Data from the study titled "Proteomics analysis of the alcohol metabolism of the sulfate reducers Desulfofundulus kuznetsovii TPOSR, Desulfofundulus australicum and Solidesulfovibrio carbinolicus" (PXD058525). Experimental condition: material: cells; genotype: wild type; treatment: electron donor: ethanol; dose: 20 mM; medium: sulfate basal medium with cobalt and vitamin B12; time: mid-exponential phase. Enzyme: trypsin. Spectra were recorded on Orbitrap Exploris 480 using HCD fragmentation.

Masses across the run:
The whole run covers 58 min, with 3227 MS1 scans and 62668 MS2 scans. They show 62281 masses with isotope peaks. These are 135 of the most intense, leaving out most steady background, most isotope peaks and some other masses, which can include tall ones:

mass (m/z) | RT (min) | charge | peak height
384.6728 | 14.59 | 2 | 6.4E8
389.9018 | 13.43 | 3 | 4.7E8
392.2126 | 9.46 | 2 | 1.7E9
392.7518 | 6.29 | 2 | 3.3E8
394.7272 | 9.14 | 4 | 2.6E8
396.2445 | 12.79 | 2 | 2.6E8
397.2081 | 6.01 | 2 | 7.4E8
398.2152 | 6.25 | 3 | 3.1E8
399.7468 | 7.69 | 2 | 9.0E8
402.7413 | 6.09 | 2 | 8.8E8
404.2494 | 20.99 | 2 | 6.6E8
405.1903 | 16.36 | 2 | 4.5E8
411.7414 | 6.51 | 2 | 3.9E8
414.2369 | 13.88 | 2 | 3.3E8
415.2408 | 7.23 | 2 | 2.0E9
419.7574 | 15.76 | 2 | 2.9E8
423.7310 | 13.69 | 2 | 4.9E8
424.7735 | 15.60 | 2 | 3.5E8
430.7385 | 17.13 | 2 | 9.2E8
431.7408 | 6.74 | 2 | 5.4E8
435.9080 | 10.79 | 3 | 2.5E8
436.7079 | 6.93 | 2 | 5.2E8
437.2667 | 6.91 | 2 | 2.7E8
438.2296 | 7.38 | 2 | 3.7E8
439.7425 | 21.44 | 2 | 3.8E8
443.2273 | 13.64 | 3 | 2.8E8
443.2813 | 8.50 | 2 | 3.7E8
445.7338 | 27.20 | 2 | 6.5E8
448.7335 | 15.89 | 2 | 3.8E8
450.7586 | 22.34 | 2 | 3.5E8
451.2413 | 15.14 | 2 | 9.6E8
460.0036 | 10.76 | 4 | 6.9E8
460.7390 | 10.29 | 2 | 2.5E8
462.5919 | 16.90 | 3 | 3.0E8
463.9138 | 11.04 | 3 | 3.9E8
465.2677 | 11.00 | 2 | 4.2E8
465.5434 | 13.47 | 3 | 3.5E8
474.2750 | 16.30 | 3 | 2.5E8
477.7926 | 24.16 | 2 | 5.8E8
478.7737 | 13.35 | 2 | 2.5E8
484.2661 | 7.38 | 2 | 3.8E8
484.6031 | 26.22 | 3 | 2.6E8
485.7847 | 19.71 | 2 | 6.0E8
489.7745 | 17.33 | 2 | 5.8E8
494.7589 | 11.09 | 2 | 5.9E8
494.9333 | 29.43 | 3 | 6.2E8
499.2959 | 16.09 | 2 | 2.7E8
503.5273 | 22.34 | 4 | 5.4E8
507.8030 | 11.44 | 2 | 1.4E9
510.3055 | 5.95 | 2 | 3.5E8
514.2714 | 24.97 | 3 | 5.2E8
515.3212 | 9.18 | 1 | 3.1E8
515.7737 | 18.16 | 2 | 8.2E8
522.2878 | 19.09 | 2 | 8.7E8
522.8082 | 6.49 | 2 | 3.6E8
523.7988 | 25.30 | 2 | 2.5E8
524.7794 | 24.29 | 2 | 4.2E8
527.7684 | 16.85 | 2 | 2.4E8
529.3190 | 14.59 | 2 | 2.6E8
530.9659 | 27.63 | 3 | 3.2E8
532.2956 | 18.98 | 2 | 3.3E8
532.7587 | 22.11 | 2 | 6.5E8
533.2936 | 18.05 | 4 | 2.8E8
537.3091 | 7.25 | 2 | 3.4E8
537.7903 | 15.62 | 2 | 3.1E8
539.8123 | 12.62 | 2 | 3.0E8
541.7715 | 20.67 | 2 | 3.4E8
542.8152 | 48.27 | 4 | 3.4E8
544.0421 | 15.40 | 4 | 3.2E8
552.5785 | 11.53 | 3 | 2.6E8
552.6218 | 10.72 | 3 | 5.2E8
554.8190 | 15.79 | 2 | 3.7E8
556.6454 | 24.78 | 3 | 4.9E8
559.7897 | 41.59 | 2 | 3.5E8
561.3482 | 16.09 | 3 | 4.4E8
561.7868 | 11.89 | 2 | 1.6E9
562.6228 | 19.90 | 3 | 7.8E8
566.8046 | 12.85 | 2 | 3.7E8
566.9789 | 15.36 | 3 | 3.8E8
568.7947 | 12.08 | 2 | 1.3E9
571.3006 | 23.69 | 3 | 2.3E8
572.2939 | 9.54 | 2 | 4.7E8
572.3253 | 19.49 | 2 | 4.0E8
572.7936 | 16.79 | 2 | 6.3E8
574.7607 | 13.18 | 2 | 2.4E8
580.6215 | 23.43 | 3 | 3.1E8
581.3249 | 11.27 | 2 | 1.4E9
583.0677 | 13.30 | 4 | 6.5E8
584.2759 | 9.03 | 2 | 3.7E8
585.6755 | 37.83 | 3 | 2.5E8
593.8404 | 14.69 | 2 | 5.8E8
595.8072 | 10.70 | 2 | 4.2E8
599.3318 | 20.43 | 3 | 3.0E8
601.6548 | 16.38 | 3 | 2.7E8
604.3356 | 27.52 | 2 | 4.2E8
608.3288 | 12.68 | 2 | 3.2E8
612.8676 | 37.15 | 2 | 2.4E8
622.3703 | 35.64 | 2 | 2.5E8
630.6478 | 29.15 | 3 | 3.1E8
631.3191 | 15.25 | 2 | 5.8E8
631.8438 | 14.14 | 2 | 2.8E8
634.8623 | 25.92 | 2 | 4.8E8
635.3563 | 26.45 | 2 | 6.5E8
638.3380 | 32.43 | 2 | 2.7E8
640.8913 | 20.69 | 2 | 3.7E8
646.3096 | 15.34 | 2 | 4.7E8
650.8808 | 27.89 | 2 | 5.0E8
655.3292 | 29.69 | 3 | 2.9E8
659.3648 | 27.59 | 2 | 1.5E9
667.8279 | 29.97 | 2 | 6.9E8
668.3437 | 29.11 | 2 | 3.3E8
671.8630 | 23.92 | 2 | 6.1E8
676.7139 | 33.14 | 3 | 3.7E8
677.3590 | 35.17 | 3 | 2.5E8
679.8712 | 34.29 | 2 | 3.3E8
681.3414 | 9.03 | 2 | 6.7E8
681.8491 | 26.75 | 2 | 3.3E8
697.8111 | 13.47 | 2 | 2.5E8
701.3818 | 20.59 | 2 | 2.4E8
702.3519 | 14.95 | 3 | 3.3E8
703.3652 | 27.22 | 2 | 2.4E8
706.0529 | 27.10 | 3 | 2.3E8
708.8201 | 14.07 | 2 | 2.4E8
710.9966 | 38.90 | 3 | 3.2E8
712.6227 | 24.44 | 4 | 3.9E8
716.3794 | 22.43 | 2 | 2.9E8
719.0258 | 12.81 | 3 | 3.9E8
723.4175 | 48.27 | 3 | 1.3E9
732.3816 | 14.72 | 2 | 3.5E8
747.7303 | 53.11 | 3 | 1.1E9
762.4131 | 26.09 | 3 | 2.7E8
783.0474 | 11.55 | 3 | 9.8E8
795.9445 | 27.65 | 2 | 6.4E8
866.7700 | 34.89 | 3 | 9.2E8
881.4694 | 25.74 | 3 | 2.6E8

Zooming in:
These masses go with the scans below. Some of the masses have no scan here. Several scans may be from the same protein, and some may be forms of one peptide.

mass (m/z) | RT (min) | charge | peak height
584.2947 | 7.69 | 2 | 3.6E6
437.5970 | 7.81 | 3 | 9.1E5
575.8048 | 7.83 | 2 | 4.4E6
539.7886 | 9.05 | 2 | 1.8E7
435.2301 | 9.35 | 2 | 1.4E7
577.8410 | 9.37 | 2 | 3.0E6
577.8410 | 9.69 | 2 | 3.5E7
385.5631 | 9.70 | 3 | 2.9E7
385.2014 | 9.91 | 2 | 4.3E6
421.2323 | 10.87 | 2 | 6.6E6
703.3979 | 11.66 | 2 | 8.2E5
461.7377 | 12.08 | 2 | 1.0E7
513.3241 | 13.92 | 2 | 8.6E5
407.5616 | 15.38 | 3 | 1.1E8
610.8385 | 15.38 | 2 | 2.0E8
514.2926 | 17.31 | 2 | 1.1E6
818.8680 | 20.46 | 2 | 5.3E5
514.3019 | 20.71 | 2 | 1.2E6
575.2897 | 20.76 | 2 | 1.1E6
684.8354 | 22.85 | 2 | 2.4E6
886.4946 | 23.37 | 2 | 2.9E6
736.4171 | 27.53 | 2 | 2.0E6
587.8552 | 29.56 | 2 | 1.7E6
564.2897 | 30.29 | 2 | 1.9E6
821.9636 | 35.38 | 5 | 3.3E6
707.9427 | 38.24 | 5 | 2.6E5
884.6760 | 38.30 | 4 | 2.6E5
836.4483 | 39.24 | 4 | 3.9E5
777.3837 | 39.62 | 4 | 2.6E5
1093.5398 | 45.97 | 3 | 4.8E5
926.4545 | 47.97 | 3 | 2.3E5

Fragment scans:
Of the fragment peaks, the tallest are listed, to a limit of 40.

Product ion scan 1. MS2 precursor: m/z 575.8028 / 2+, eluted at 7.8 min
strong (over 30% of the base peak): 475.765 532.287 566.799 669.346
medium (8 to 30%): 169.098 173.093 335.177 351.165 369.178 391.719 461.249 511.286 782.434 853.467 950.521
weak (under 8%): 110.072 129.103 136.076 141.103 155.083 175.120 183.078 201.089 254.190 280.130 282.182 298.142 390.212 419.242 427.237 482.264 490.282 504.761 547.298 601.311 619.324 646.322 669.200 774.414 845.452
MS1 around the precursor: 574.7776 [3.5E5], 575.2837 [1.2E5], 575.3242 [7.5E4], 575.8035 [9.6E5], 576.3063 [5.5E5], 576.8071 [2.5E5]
Ions assigned: 110.072 [immonium H] | 141.103 [int. AP-CO] | 169.098 [int. AP] | 173.093 [a2] | 175.120 [y1] | 183.078 [b2-H2O] | 201.089 [b2] | 280.130 [b3-H2O] | 282.182 [int. PAI] | 298.142 [b3] | 335.177 [y7^2] | 351.165 [b4-H2O] | 369.178 [b4] | 390.212 [y4] | 391.719 [y8^2] | 419.242 [int. PAIH] | 427.237 [y9^2] | 461.249 [y5] | 475.765 [y10^2] | 482.264 [b5] | 490.282 [int. PAIHA] | 511.286 [y11^2] | 532.287 [y6] | 566.799 [precursor-H2O^2] | 601.311 [b6-H2O] | 619.324 [b6] | 669.346 [y7] | 782.434 [y8] | 853.467 [y9] | 950.521 [y10]
Best hit: EAPAIHAASAGR (0.99)
Protein: Glycoside hydrolase family 42 N-terminal domain-containing protein (C3Y92_14535, A0A4P6HNX7, Solidesulfovibrio carbinolicus)

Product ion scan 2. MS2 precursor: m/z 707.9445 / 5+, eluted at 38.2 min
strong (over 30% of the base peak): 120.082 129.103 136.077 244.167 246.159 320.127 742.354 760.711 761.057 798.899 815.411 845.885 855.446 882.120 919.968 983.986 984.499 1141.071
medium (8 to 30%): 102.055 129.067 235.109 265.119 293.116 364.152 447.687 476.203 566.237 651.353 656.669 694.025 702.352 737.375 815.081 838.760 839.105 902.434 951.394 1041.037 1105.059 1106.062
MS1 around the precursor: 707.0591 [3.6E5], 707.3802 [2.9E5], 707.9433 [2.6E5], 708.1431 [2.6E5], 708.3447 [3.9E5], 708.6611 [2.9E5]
Ions assigned: 102.055 [immonium E] | 129.067 [int. AG] | 136.077 [immonium Y] | 235.109 [int. AY] | 246.159 [y2] | 265.119 [a2] | 293.116 [b2] | 364.152 [b3] | 566.237 [b5] | 694.025 [y19^3] | 742.354 [y14^2] | 760.711 [y21^3] | 798.899 [y15^2] | 815.081 [y22^3] | 815.411 [y22^3+i] | 838.760 [y23^3] | 855.446 [y16^2] | 919.968 [y17^2] | 951.394 [b9] | 983.986 [y18^2] | 1105.059 [y20^2]
Best hit: YEAAMEQAGAAYAELQEILASHGRGDKANEDAR (0.90)
Protein: Flavin-dependent thymidylate synthase (thyX, A0A4P6HIH8, Solidesulfovibrio carbinolicus)

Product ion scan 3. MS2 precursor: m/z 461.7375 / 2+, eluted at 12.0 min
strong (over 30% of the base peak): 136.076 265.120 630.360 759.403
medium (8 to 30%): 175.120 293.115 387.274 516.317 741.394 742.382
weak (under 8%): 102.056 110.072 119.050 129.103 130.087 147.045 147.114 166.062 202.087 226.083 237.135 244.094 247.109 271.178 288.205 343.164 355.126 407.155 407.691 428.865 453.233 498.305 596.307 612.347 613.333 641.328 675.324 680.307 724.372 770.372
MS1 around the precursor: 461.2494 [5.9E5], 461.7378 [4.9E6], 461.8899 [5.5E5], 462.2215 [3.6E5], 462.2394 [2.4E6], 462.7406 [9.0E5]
Ions assigned: 102.056 [immonium E] | 136.076 [immonium Y] | 175.120 [y1] | 226.083 [int. EN-H2O] | 244.094 [int. EN] | 265.120 [a2] | 271.178 [y2-NH3] | 288.205 [y2] | 293.115 [b2] | 343.164 [int. NEV] | 387.274 [y3] | 407.155 [b3] | 498.305 [y4-H2O] | 516.317 [y4] | 612.347 [y5-H2O] | 613.333 [y5-NH3] | 630.360 [y5] | 741.394 [y6-H2O] | 742.382 [y6-NH3] | 759.403 [y6]
Best hit: YENEVIR (0.99)
Protein: Large ribosomal subunit protein uL6 (rplF, A0A4P6HSQ8, Solidesulfovibrio carbinolicus)

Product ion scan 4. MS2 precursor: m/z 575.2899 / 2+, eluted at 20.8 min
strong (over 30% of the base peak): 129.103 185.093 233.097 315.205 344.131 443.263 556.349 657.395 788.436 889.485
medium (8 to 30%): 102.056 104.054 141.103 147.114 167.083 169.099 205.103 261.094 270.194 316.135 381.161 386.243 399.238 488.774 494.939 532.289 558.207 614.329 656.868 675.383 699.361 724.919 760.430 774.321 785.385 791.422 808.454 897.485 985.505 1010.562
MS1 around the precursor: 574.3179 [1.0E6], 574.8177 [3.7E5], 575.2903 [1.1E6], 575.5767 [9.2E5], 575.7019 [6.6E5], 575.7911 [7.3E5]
Ions assigned: 102.056 [a1] | 104.054 [immonium M] | 129.103 [y1-H2O] | 141.103 [int. AP-CO] | 147.114 [y1] | 169.099 [int. AP] | 233.097 [a2] | 261.094 [b2] | 315.205 [y3] | 344.131 [b3-H2O] | 386.243 [y4] | 443.263 [y5] | 556.349 [y6] | 657.395 [y7] | 788.436 [y8] | 889.485 [y9]
Best hit: EMTMTLGAPAK (0.99)
Protein: Glycoside hydrolase family 42 N-terminal domain-containing protein (C3Y92_14535, A0A4P6HNX7, Solidesulfovibrio carbinolicus)

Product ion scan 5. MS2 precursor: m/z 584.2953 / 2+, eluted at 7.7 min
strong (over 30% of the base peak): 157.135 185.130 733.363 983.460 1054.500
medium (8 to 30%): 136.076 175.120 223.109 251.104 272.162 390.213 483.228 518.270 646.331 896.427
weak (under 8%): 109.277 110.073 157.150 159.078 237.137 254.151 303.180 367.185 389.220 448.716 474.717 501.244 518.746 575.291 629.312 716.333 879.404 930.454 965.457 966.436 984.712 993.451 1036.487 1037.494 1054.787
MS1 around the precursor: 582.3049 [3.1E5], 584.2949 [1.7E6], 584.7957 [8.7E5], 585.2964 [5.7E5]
Ions assigned: 136.076 [immonium Y] | 157.135 [a2] | 159.078 [int. AS] | 175.120 [y1] | 185.130 [b2] | 223.109 [int. SY-CO] | 251.104 [int. SY] | 254.151 [b3-H2O] | 272.162 [b3] | 303.180 [y2] | 367.185 [y6^2] | 390.213 [y3] | 448.716 [y7^2] | 483.228 [y8-H2O^2] | 501.244 [y4-NH3] | 518.270 [y4] | 518.746 [y9-H2O^2] | 575.291 [precursor-H2O^2] | 646.331 [y5] | 716.333 [y6-NH3] | 733.363 [y6] | 879.404 [y7-NH3] | 896.427 [y7] | 965.457 [y8-H2O] | 966.436 [y8-NH3] | 983.460 [y8] | 1036.487 [y9-H2O] | 1054.500 [y9]
Best hit: IASYSQQSQR (0.99)
Protein: Flavin-dependent thymidylate synthase (thyX, A0A4P6HIH8, Solidesulfovibrio carbinolicus)

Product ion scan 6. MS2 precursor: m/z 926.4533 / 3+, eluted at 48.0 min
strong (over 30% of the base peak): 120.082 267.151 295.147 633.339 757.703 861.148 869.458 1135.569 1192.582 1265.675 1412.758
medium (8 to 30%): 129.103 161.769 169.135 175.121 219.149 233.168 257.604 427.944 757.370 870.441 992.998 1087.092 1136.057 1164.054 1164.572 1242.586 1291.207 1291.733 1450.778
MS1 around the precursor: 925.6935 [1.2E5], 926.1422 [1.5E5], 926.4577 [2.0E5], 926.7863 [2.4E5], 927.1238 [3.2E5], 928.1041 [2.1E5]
Ions assigned: 120.082 [immonium F] | 175.121 [y1] | 267.151 [a2] | 295.147 [b2] | 633.339 [y10^2] | 869.458 [y7] | 992.998 [y16^2] | 1135.569 [y19^2] | 1164.054 [y20^2] | 1192.582 [y21^2] | 1265.675 [y10] | 1412.758 [y11]
Best hit: FFVGGPMGSGNQWFPWIHLTDEVR (0.90)
Protein: TIGR01777 family protein (C3Y92_11200, A0A4P6HMA8, Solidesulfovibrio carbinolicus)

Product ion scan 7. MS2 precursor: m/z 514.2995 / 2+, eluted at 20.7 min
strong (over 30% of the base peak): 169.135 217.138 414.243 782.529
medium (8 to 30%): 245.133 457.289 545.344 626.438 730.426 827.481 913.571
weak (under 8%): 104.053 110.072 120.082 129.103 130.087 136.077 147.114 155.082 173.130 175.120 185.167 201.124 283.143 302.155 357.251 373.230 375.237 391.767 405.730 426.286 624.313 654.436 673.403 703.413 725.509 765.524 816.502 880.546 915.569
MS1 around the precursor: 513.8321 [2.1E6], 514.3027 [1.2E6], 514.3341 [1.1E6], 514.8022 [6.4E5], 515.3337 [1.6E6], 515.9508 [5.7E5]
Ions assigned: 173.130 [a2] | 175.120 [y1] | 201.124 [b2] | 283.143 [int. PGQ] | 375.237 [y3] | 405.730 [y8-NH3^2] | 414.243 [y8^2] | 545.344 [y5] | 673.403 [y6] | 730.426 [y7] | 827.481 [y8]
Best hit: LSPGQGLSLR (0.99)
Protein: Glycoside hydrolase family 42 N-terminal domain-containing protein (C3Y92_14535, A0A4P6HNX7, Solidesulfovibrio carbinolicus)
Apparently also in the isolation window: LMGVLRPLK (2+), giving 147.114 [y1] | 245.133 [b2] | 302.155 [b3] | 357.251 [y3] | 626.438 [y5] | 725.509 [y6] | 782.529 [y7] | 880.546 [b8] | 913.571 [y8]

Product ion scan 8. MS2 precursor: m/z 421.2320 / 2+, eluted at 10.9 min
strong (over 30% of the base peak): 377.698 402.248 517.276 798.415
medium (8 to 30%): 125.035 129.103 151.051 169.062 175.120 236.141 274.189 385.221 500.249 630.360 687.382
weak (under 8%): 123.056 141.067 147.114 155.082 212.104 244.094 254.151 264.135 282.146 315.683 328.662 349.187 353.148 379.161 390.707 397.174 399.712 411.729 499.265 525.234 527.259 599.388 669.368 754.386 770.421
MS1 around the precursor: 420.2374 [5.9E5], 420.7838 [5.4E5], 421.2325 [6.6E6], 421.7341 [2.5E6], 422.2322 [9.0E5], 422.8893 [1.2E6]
Ions assigned: 175.120 [y1] | 274.189 [y2] | 385.221 [y3-NH3] | 402.248 [y3]
Best hit: EVNPQVR (0.25)
Protein: Methyltransferase cognate corrinoid proteins (SAMN02745218_01556, A0A1M4ZA77, Desulfofundulus australicus), if the peptide is right

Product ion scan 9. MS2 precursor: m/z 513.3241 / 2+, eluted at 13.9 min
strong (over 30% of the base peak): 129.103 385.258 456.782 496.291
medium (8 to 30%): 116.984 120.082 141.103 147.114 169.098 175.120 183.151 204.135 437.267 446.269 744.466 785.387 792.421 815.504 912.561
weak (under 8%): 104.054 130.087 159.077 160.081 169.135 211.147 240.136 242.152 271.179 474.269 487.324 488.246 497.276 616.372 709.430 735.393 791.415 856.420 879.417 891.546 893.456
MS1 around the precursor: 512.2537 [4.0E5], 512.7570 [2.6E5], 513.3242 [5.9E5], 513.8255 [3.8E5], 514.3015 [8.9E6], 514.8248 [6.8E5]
Ions assigned: 129.103 [y1-H2O] | 130.087 [y1-NH3] | 147.114 [y1] | 183.151 [a2] | 204.135 [y2] | 211.147 [b2] | 456.782 [y9^2] | 487.324 [y5] | 616.372 [y6] | 709.430 [b7] | 744.466 [y7] | 815.504 [y8] | 912.561 [y9]
Best hit: LPAKELGLGK (0.99)
Protein: Glycoside hydrolase family 42 N-terminal domain-containing protein (C3Y92_14535, A0A4P6HNX7, Solidesulfovibrio carbinolicus)

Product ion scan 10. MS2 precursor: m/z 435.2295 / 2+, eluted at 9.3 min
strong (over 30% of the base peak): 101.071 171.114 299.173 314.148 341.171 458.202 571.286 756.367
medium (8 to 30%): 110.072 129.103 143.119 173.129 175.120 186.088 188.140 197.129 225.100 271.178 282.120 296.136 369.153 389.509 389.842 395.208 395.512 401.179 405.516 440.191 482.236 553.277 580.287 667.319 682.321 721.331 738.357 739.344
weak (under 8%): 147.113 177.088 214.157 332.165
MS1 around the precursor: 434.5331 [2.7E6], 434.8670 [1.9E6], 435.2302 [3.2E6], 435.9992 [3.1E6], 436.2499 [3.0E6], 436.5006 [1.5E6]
Ions assigned: 101.071 [immonium Q] | 110.072 [immonium H] | 143.119 [a2] | 171.114 [b2] | 177.088 [y2] | 186.088 [int. GQ] | 225.100 [int. SH] | 271.178 [a3] | 282.120 [int. GSH] | 296.136 [y3-H2O] | 299.173 [b3] | 314.148 [y3] | 341.171 [y7-H2O^2] | 369.153 [int. GSHS] | 395.208 [int. IGSH] | 401.179 [y4] | 440.191 [y5-H2O] | 458.202 [y5] | 553.277 [y6-H2O] | 571.286 [y6] | 682.321 [y7-NH3] | 738.357 [y8-H2O] | 739.344 [y8-NH3] | 756.367 [y8]
Best hit: LGQIGSHSA (0.99)
Protein: Flavin-dependent thymidylate synthase (thyX, A0A4P6HIH8, Solidesulfovibrio carbinolicus)

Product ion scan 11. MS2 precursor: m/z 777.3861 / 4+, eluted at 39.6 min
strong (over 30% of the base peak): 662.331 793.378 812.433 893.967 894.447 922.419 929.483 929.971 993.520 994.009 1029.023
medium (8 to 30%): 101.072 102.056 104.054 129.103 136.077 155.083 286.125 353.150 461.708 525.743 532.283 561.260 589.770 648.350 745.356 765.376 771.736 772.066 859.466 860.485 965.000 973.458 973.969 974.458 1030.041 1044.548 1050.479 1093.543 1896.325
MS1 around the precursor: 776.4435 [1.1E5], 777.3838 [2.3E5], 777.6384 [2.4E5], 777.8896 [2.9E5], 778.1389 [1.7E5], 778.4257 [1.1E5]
Ions assigned: 101.072 [immonium Q] | 102.056 [immonium E] | 104.054 [immonium M] | 129.103 [y1-H2O] | 136.077 [immonium Y] | 461.708 [b8^2] | 525.743 [b9^2] | 532.283 [y5] | 561.260 [b10^2] | 589.770 [b11^2] | 662.331 [b6] | 765.376 [a7] | 772.066 [y22^3] | 793.378 [b7] | 812.433 [y15^2] | 893.967 [y16^2] | 922.419 [b8] | 929.483 [y17^2] | 965.000 [y18^2] | 993.520 [y19^2] | 1029.023 [y20^2] | 1050.479 [b9]
Best hit: ARYEAAMEQAGAAYAELQEILASHGRGDK (0.90)
Protein: Flavin-dependent thymidylate synthase (thyX, A0A4P6HIH8, Solidesulfovibrio carbinolicus)

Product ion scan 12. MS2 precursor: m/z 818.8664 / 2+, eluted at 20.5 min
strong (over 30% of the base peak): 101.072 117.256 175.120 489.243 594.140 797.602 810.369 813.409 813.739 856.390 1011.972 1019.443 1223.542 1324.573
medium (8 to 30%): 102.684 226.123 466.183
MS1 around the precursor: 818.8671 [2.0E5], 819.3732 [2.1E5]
Ions assigned: 101.072 [immonium Q] | 175.120 [y1] | 810.369 [precursor-NH3^2] | 856.390 [y8] | 1019.443 [y9] | 1223.542 [y11] | 1324.573 [y12]
Best hit: SPQTGFYTESYSGGR (0.90)
Protein: Aldehyde:ferredoxin oxidoreductase (C3Y92_10930, A0A4P6HR19, Solidesulfovibrio carbinolicus)

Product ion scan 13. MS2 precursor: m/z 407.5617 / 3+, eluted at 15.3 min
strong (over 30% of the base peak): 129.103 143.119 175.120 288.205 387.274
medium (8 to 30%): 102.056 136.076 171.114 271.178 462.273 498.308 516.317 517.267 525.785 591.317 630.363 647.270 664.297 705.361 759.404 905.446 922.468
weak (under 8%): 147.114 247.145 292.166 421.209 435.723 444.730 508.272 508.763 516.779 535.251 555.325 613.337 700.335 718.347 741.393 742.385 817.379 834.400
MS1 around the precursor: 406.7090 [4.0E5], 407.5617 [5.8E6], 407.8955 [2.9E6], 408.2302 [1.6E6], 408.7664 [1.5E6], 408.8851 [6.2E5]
Relative to scan 3, the neutral mass is about 298.20 Da heavier. Shared peaks include scan 3's y1, y2, y3, y4, y5 and y6. Shifted by that mass: that scan's b2 to 591.317 (b5 here), b3 to 705.361 (b6 here).
Ions assigned: 102.056 [immonium E] | 136.076 [immonium Y] | 143.119 [a2] | 171.114 [b2] | 175.120 [y1] | 271.178 [y2-NH3] | 288.205 [y2] | 292.166 [int. KY] | 387.274 [y3] | 421.209 [int. KYE] | 462.273 [b4] | 498.308 [y4-H2O] | 516.317 [y4] | 516.779 [y8-H2O^2] | 517.267 [y8-NH3^2] | 525.785 [y8^2] | 535.251 [int. KYEN] | 591.317 [b5] | 613.337 [y5-NH3] | 630.363 [y5] | 705.361 [b6] | 741.393 [y6-H2O] | 759.404 [y6] | 817.379 [b7-NH3] | 834.400 [b7] | 905.446 [y7-NH3] | 922.468 [y7]
Best hit: GIKYENEVIR (0.99)
Protein: Large ribosomal subunit protein uL6 (rplF, A0A4P6HSQ8, Solidesulfovibrio carbinolicus)

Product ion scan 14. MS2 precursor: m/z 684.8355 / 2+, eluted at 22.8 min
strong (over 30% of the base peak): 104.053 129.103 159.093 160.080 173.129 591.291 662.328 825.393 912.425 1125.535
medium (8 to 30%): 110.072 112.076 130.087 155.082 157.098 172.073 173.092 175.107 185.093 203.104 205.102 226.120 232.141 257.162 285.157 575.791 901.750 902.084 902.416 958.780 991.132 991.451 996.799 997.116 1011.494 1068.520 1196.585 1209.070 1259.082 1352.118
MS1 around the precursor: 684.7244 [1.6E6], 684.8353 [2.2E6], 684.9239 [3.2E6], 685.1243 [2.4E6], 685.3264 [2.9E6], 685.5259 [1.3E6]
Ions assigned: 155.082 [b2-H2O] | 173.092 [b2] | 226.120 [b3-H2O] | 232.141 [y2] | 285.157 [int. AGGV] | 591.291 [y5] | 662.328 [y6] | 825.393 [y7] | 912.425 [y8] | 1011.494 [y9] | 1068.520 [y10] | 1125.535 [y11] | 1196.585 [y12]
Best hit: ATAGGVSYAPFDGR (0.99)
Protein: TIGR01777 family protein (C3Y92_11200, A0A4P6HMA8, Solidesulfovibrio carbinolicus)

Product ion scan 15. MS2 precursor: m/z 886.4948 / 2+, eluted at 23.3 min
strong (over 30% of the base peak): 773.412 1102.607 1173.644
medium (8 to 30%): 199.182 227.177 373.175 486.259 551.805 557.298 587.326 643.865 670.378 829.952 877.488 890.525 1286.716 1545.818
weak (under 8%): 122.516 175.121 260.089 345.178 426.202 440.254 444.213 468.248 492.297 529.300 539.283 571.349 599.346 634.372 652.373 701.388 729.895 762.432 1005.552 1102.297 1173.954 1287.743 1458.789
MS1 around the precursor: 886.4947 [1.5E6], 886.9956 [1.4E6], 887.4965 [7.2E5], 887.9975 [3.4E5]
Ions assigned: 175.121 [y1] | 199.182 [a2] | 227.177 [b2] | 260.089 [int. SGD] | 373.175 [int. LSGD] | 468.248 [b5-H2O] | 486.259 [b5] | 492.297 [y4] | 551.805 [y10^2] | 571.349 [a6] | 587.326 [y11^2] | 599.346 [b6] | 634.372 [y6] | 643.865 [y12^2] | 652.373 [b7-H2O] | 670.378 [b7] | 701.388 [y13^2] | 729.895 [y14^2] | 762.432 [y7] | 773.412 [y15^2] | 829.952 [y16^2] | 877.488 [precursor-H2O^2] | 890.525 [y8] | 1005.552 [y9] | 1102.607 [y10] | 1173.644 [y11] | 1286.716 [y12] | 1458.789 [y14] | 1545.818 [y15]
Best hit: LLSGDIAPDKQAAFVAR (0.99)
Protein: Flavin-dependent thymidylate synthase (thyX, A0A4P6HIH8, Solidesulfovibrio carbinolicus)

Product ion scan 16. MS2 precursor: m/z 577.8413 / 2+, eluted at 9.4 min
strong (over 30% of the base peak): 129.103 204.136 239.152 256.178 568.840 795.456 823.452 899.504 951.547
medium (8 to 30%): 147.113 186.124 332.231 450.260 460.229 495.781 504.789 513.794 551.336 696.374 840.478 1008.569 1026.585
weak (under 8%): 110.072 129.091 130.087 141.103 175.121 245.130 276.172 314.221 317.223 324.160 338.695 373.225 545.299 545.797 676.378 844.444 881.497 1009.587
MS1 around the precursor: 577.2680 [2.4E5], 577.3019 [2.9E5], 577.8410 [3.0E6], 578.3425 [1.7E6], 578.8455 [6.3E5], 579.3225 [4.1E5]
Ions assigned: 129.103 [y1-H2O] | 130.087 [y1-NH3] | 147.113 [y1] | 186.124 [y2-H2O] | 204.136 [y2] | 239.152 [b2-NH3] | 245.130 [int. PF] | 256.178 [b2] | 276.172 [int. FK] | 314.221 [y3-H2O] | 324.160 [int. PPE] | 332.231 [y3] | 338.695 [b6^2] | 373.225 [int. PFK] | 450.260 [y8^2] | 495.781 [b9-H2O^2] | 504.789 [b9^2] | 568.840 [precursor-H2O^2] | 676.378 [b6] | 696.374 [int. PPEPFK] | 795.456 [a7] | 823.452 [b7] | 881.497 [y8-H2O] | 899.504 [y8] | 951.547 [b8] | 1008.569 [b9]
Best hit: VRPPEPFKGK (0.99)
Protein: Large ribosomal subunit protein uL6 (rplF, A0A4P6HSQ8, Solidesulfovibrio carbinolicus)

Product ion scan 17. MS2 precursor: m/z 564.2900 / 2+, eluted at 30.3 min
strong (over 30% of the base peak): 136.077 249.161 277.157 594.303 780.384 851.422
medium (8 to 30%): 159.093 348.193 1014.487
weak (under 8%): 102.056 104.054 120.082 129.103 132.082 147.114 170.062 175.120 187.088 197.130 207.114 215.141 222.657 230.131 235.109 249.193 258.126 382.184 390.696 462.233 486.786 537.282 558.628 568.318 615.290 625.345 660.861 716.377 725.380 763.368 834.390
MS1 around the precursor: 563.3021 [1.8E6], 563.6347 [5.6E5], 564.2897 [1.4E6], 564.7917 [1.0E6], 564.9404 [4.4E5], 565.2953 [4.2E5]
Ions assigned: 120.082 [immonium F] | 136.077 [immonium Y] | 159.093 [immonium W] | 175.120 [y1] | 207.114 [int. YA-CO] | 230.131 [int. AW-CO] | 235.109 [int. YA] | 249.161 [a2] | 258.126 [int. AW] | 277.157 [b2] | 348.193 [b3] | 382.184 [y6-NH3^2] | 390.696 [y6^2] | 537.282 [y4] | 594.303 [y5] | 780.384 [y6] | 851.422 [y7] | 1014.487 [y8]
Best hit: LYAWGFNTR (0.99)
Protein: Glycoside hydrolase family 42 N-terminal domain-containing protein (C3Y92_14535, A0A4P6HNX7, Solidesulfovibrio carbinolicus)

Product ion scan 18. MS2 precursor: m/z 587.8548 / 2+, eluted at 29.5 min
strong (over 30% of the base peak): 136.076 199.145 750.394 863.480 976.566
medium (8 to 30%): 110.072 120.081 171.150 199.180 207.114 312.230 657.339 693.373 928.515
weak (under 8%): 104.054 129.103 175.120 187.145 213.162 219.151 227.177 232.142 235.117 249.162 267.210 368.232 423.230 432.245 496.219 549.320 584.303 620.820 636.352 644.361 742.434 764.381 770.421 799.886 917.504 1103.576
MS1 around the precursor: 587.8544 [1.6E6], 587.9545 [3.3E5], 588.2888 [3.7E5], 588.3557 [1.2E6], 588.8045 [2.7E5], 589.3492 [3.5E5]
Ions assigned: 120.081 [immonium F] | 171.150 [a2] | 175.120 [y1] | 199.145 [b2] | 199.180 [int. IL-CO] | 213.162 [int. VI] | 227.177 [int. IL] | 232.142 [y2] | 312.230 [b3] | 432.245 [y9^2] | 549.320 [y5] | 636.352 [y6] | 693.373 [y7] | 750.394 [y8] | 863.480 [y9] | 976.566 [y10]
Best hit: VVILGGSGFIGR (0.99)
Protein: TIGR01777 family protein (C3Y92_11200, A0A4P6HMA8, Solidesulfovibrio carbinolicus)
Apparently also in the isolation window: YATDAHWFLPHFEK (3+), giving 423.230 [y3] | 657.339 [y5] | 770.421 [y6] | 1103.576 [y8]

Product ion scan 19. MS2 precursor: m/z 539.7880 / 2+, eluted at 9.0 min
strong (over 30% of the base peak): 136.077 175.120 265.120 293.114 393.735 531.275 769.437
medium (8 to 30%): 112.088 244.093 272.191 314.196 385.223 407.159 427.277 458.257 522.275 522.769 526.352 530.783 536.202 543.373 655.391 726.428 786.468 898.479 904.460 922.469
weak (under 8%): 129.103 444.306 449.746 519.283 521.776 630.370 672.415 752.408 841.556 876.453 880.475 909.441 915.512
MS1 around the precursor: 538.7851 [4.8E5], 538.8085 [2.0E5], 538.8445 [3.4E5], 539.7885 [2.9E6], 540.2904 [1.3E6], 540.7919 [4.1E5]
Compared with scan 3, this peptide measures about 156.10 Da heavier. Recurring here: scan 3's b2, b3 and y1. Moved by the same mass: that scan's y2 to 444.306 (y3 here), y3 to 543.373 (y4 here), y4 to 672.415 (y5 here), y5 to 786.468 (y6 here), y6 to 915.512 (y7 here).
Ions assigned: 112.088 [immonium R-NH3] | 136.077 [immonium Y] | 175.120 [y1] | 244.093 [int. EN] | 265.120 [a2] | 272.191 [y4^2] | 293.114 [b2] | 314.196 [y2-NH3] | 385.223 [y6-NH3^2] | 393.735 [y6^2] | 407.159 [b3] | 427.277 [y3-NH3] | 444.306 [y3] | 449.746 [y7-NH3^2] | 458.257 [y7^2] | 526.352 [y4-NH3] | 530.783 [precursor-H2O^2] | 531.275 [precursor-NH3^2] | 536.202 [b4] | 543.373 [y4] | 655.391 [y5-NH3] | 672.415 [y5] | 769.437 [y6-NH3] | 786.468 [y6] | 898.479 [y7-NH3] | 904.460 [b7] | 915.512 [y7]
Best hit: YENEVIRR (0.99)
Protein: Large ribosomal subunit protein uL6 (rplF, A0A4P6HSQ8, Solidesulfovibrio carbinolicus)

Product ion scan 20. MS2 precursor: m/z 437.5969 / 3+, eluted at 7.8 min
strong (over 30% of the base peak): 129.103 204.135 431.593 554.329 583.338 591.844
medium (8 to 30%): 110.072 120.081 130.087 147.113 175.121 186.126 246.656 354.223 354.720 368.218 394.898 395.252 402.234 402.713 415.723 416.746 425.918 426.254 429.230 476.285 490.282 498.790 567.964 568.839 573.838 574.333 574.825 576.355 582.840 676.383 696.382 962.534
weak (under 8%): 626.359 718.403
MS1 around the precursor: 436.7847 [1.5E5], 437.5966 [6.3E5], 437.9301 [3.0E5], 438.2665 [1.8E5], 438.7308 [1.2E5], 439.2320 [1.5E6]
Relative to scan 16, the neutral mass is about 156.10 Da heavier. Shared peaks include scan 16's y1 and y2. Shifted by that mass, divided by the ion's charge: scan 16's b6^2 to 416.746 (b7^2 here), b9^2 to 582.840 (b10^2 here).
Ions assigned: 120.081 [b2-NH3^2] | 129.103 [y1-H2O] | 130.087 [y1-NH3] | 147.113 [y1] | 186.126 [y2-H2O] | 204.135 [y2] | 246.656 [b4-NH3^2] | 368.218 [b6^2] | 395.252 [b3-NH3] | 416.746 [b7^2] | 431.593 [precursor-H2O^3] | 490.282 [b8^2] | 554.329 [b9^2] | 568.839 [y10-H2O^2] | 573.838 [b10-H2O^2] | 576.355 [y5] | 582.840 [b10^2] | 583.338 [b10^2+i] | 696.382 [int. PPEPFK] | 718.403 [b6-NH3] | 962.534 [b8-NH3]
Best hit: RVRPPEPFKGK (0.95)
Protein: Large ribosomal subunit protein uL6 (rplF, A0A4P6HSQ8, Solidesulfovibrio carbinolicus)

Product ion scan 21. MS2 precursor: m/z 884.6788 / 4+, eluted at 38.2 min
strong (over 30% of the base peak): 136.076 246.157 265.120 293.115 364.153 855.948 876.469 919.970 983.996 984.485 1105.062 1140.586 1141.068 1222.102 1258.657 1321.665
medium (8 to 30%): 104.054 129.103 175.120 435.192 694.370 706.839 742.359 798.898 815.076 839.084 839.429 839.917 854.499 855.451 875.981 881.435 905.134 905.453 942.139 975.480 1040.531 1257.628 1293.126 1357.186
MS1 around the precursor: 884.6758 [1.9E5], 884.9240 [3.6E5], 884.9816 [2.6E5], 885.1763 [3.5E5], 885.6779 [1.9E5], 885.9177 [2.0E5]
The same neutral mass as scan 2, at another charge and at about the same time. Recurring here: that scan's y2, y14^2, y15^2, y16^2, y17^2, y18^2, y20^2 and y22^3.
Ions assigned: 104.054 [immonium M] | 136.076 [immonium Y] | 175.120 [y1] | 246.157 [y2] | 265.120 [a2] | 293.115 [b2] | 364.153 [b3] | 435.192 [b4] | 706.839 [y13^2] | 742.359 [y14^2] | 798.898 [y15^2] | 815.076 [y22^3] | 855.451 [y16^2] | 855.948 [y16^2+i] | 881.435 [y25^3] | 905.134 [y26^3] | 919.970 [y17^2] | 975.480 [y18-NH3^2] | 983.996 [y18^2] | 1040.531 [y19^2] | 1105.062 [y20^2] | 1140.586 [y21^2] | 1222.102 [y22^2] | 1257.628 [y23^2] | 1293.126 [y24^2] | 1321.665 [y25^2] | 1357.186 [y26^2]
Best hit: YEAAMEQAGAAYAELQEILASHGRGDKANEDAR (0.90)
Protein: Flavin-dependent thymidylate synthase (thyX, A0A4P6HIH8, Solidesulfovibrio carbinolicus)

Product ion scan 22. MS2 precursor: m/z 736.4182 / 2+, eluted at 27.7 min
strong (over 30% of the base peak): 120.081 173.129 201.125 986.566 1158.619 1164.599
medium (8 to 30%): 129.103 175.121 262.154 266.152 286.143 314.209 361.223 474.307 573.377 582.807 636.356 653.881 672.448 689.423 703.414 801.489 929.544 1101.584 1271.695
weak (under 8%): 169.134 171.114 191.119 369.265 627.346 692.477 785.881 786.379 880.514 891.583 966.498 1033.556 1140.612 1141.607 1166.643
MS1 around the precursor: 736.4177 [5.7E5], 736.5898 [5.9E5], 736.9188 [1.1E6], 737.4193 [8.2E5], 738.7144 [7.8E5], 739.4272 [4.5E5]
Ions assigned: 171.114 [int. IG] | 173.129 [a2] | 175.121 [y1] | 201.125 [b2] | 262.154 [y2] | 286.143 [int. IGD] | 314.209 [b3] | 361.223 [y3] | 474.307 [y4] | 573.377 [y5] | 627.346 [y12-H2O^2] | 636.356 [y12^2] | 672.448 [y6] | 801.489 [y7] | 929.544 [y8] | 986.566 [y9] | 1101.584 [y10] | 1140.612 [y11-H2O] | 1141.607 [y11-NH3] | 1158.619 [y11] | 1271.695 [y12]
Best hit: SLIGDGQEVVIVSR (0.99)
Protein: TIGR01777 family protein (C3Y92_11200, A0A4P6HMA8, Solidesulfovibrio carbinolicus)

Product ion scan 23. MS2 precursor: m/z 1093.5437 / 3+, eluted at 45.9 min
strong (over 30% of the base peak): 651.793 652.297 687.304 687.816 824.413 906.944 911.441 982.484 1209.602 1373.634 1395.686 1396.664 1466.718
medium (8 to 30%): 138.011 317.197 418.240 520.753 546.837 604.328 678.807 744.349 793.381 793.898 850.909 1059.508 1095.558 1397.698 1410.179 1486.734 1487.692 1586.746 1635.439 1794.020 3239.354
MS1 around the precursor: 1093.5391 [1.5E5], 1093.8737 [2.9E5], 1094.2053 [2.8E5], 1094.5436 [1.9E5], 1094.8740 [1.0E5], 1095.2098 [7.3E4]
Ions assigned: 317.197 [y3] | 418.240 [y4] | 604.328 [y5] | 651.793 [b13^2] | 652.297 [b13^2+i] | 678.807 [b14-NH3^2] | 687.304 [b14^2] | 744.349 [b7] | 793.381 [b16^2] | 824.413 [y7] | 906.944 [b18^2] | 911.441 [y8] | 982.484 [y9] | 1059.508 [b10] | 1095.558 [y10] | 1209.602 [y11] | 1373.634 [b14] | 1395.686 [y13] | 1466.718 [y14]
Best hit: SGAGWRESLDGADALVNLAGENIASGYWTAAR (0.90)
Protein: TIGR01777 family protein (C3Y92_11200, A0A4P6HMA8, Solidesulfovibrio carbinolicus)

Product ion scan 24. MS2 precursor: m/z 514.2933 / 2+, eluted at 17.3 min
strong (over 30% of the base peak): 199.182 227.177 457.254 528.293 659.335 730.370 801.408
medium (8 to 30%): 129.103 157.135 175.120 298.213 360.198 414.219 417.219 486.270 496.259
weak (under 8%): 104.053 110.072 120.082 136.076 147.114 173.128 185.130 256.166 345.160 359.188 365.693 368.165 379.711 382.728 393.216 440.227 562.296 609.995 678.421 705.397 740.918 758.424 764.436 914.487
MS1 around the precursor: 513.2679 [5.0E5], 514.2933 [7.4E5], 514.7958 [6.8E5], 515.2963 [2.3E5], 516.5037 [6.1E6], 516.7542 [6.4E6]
Ions assigned: 104.053 [immonium M] | 157.135 [int. LA-CO] | 175.120 [y1] | 185.130 [int. LA] | 199.182 [a2] | 227.177 [b2] | 256.166 [int. LAA] | 298.213 [b3] | 345.160 [int. AAMA] | 360.198 [y3] | 365.693 [y7^2] | 440.227 [y4-NH3] | 457.254 [y4] | 528.293 [y5] | 659.335 [y6] | 730.370 [y7] | 801.408 [y8] | 914.487 [y9]
Best hit: LLAAMAPANR (0.99)
Protein: Glycoside hydrolase family 42 N-terminal domain-containing protein (C3Y92_14535, A0A4P6HNX7, Solidesulfovibrio carbinolicus)

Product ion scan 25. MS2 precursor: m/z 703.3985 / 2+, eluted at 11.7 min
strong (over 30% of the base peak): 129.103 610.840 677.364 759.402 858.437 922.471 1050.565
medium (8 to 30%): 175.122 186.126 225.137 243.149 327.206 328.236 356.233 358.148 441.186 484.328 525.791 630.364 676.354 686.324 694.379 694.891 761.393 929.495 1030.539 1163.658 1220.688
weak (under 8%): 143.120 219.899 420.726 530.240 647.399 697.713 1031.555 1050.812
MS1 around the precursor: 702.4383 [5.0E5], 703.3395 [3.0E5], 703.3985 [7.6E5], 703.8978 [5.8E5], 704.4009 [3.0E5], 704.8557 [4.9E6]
Relative to scan 13, this peptide measures about 185.12 Da heavier. The peaks in common include that scan's y1, y5, y6, y7 and y8^2. Moved by the same mass: that scan's b2 to 356.233 (b4 here), b4 to 647.399 (b6 here).
Ions assigned: 175.122 [y1] | 186.126 [b2] | 225.137 [b3-H2O] | 243.149 [b3] | 328.236 [a4] | 356.233 [b4] | 484.328 [b5] | 525.791 [y8^2] | 610.840 [y10^2] | 630.364 [y5] | 647.399 [b6] | 694.891 [precursor-NH3^2] | 759.402 [y6] | 922.471 [y7] | 1050.565 [y8] | 1163.658 [y9] | 1220.688 [y10]
Best hit: GKGIKYENEVIR (0.99)
Protein: Large ribosomal subunit protein uL6 (rplF, A0A4P6HSQ8, Solidesulfovibrio carbinolicus)

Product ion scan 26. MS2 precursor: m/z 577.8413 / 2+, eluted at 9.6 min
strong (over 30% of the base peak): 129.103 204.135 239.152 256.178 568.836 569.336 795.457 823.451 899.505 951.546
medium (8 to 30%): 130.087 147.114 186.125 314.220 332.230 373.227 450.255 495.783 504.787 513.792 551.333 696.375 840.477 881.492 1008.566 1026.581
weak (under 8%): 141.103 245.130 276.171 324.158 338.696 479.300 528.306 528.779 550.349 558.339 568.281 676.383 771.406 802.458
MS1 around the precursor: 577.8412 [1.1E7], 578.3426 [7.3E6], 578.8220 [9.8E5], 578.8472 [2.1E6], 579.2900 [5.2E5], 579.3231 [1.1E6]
The same precursor as scan 16 and at about the same time. Shared peaks include that scan's b8, b9, b9^2, y1, y2, y3, y8 and y8^2.
Ions assigned: 129.103 [y1-H2O] | 130.087 [y1-NH3] | 147.114 [y1] | 186.125 [y2-H2O] | 204.135 [y2] | 239.152 [b2-NH3] | 245.130 [int. PF] | 256.178 [b2] | 276.171 [int. FK] | 314.220 [y3-H2O] | 324.158 [int. PPE] | 332.230 [y3] | 338.696 [b6^2] | 373.227 [int. PFK] | 450.255 [y8^2] | 479.300 [y4] | 495.783 [b9-H2O^2] | 504.787 [b9^2] | 528.306 [y9^2] | 568.281 [int. PPEPF] | 568.836 [precursor-H2O^2] | 569.336 [precursor-H2O^2+i] | 676.383 [b6] | 696.375 [int. PPEPFK] | 795.457 [a7] | 802.458 [y7] | 823.451 [b7] | 881.492 [y8-H2O] | 899.505 [y8] | 951.546 [b8] | 1008.566 [b9]
Best hit: VRPPEPFKGK (0.99)
Protein: Large ribosomal subunit protein uL6 (rplF, A0A4P6HSQ8, Solidesulfovibrio carbinolicus)

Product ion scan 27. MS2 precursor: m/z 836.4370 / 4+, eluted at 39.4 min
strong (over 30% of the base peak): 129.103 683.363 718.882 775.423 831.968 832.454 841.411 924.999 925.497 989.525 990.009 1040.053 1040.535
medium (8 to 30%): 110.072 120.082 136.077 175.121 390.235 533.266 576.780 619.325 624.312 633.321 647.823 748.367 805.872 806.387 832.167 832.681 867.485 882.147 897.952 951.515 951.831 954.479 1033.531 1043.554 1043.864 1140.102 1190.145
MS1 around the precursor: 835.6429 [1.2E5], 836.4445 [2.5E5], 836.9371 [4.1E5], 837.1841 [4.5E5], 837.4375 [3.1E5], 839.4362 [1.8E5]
Ions assigned: no assignments
Best hit: unidentified

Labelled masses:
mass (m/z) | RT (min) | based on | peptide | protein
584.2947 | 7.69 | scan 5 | IASYSQQSQR | thyX
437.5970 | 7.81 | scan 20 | RVRPPEPFKGK | rplF
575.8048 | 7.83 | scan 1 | EAPAIHAASAGR | Glycoside hydrolase family 42 N-terminal domain-containing protein (A0A4P6HNX7)
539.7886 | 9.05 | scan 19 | YENEVIRR | rplF
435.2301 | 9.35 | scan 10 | LGQIGSHSA | thyX
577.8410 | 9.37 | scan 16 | VRPPEPFKGK | rplF
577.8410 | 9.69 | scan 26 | VRPPEPFKGK | rplF
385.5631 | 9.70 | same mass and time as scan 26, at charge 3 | VRPPEPFKGK | rplF
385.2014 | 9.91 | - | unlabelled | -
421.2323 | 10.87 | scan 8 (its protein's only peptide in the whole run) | EVNPQVR (only a guess) | Methyltransferase cognate corrinoid proteins (A0A1M4ZA77), if the peptide is right (rests on one peptide)
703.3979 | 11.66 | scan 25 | GKGIKYENEVIR | rplF
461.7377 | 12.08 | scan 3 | YENEVIR | rplF
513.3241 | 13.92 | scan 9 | LPAKELGLGK | Glycoside hydrolase family 42 N-terminal domain-containing protein (A0A4P6HNX7)
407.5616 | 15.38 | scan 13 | GIKYENEVIR | rplF
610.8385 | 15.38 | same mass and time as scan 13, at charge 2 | GIKYENEVIR | rplF
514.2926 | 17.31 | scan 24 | LLAAMAPANR | Glycoside hydrolase family 42 N-terminal domain-containing protein (A0A4P6HNX7)
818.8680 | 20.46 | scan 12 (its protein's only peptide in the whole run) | SPQTGFYTESYSGGR | Aldehyde:ferredoxin oxidoreductase (A0A4P6HR19) (rests on one peptide)
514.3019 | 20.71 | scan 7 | LSPGQGLSLR | Glycoside hydrolase family 42 N-terminal domain-containing protein (A0A4P6HNX7)
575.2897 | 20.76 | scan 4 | EMTMTLGAPAK | Glycoside hydrolase family 42 N-terminal domain-containing protein (A0A4P6HNX7)
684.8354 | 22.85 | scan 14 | ATAGGVSYAPFDGR | TIGR01777 family protein (A0A4P6HMA8)
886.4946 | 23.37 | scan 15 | LLSGDIAPDKQAAFVAR | thyX
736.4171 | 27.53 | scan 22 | SLIGDGQEVVIVSR | TIGR01777 family protein (A0A4P6HMA8)
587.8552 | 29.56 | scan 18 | VVILGGSGFIGR | TIGR01777 family protein (A0A4P6HMA8)
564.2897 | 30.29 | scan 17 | LYAWGFNTR | Glycoside hydrolase family 42 N-terminal domain-containing protein (A0A4P6HNX7)
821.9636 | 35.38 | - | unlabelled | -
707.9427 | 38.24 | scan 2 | YEAAMEQAGAAYAELQEILASHGRGDKANEDAR | thyX
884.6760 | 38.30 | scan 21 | YEAAMEQAGAAYAELQEILASHGRGDKANEDAR | thyX
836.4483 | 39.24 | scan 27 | unlabelled | -
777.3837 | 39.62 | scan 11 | ARYEAAMEQAGAAYAELQEILASHGRGDK | thyX
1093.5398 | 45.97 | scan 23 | SGAGWRESLDGADALVNLAGENIASGYWTAAR | TIGR01777 family protein (A0A4P6HMA8)
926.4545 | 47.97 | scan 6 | FFVGGPMGSGNQWFPWIHLTDEVR | TIGR01777 family protein (A0A4P6HMA8)

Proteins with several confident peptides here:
- Scans 1, 4, 7, 9, 17 and 24: 6 peptides of Glycoside hydrolase family 42 N-terminal domain-containing protein (C3Y92_14535, A0A4P6HNX7, Solidesulfovibrio carbinolicus). These scans cover residues 92-100, 406-427, 585-604 and 613-623 of its 641 residues.
- Scans 2, 5, 10, 11, 15 and 21: 5 peptides of Flavin-dependent thymidylate synthase (thyX, A0A4P6HIH8, Solidesulfovibrio carbinolicus). These scans cover residues 41-57, 92-101, 124-158 and 240-248 of its 248 residues.
- Scans 3, 13, 16, 19, 20, 25 and 26: 6 peptides of Large ribosomal subunit protein uL6 (rplF, A0A4P6HSQ8, Solidesulfovibrio carbinolicus). These scans cover residues 149-170 of its 179 residues.
- Scans 6, 14, 18, 22 and 23: 5 peptides of TIGR01777 family protein (C3Y92_11200, A0A4P6HMA8, Solidesulfovibrio carbinolicus). These scans cover residues 3-14, 19-32, 37-82 and 185-208 of its 308 residues.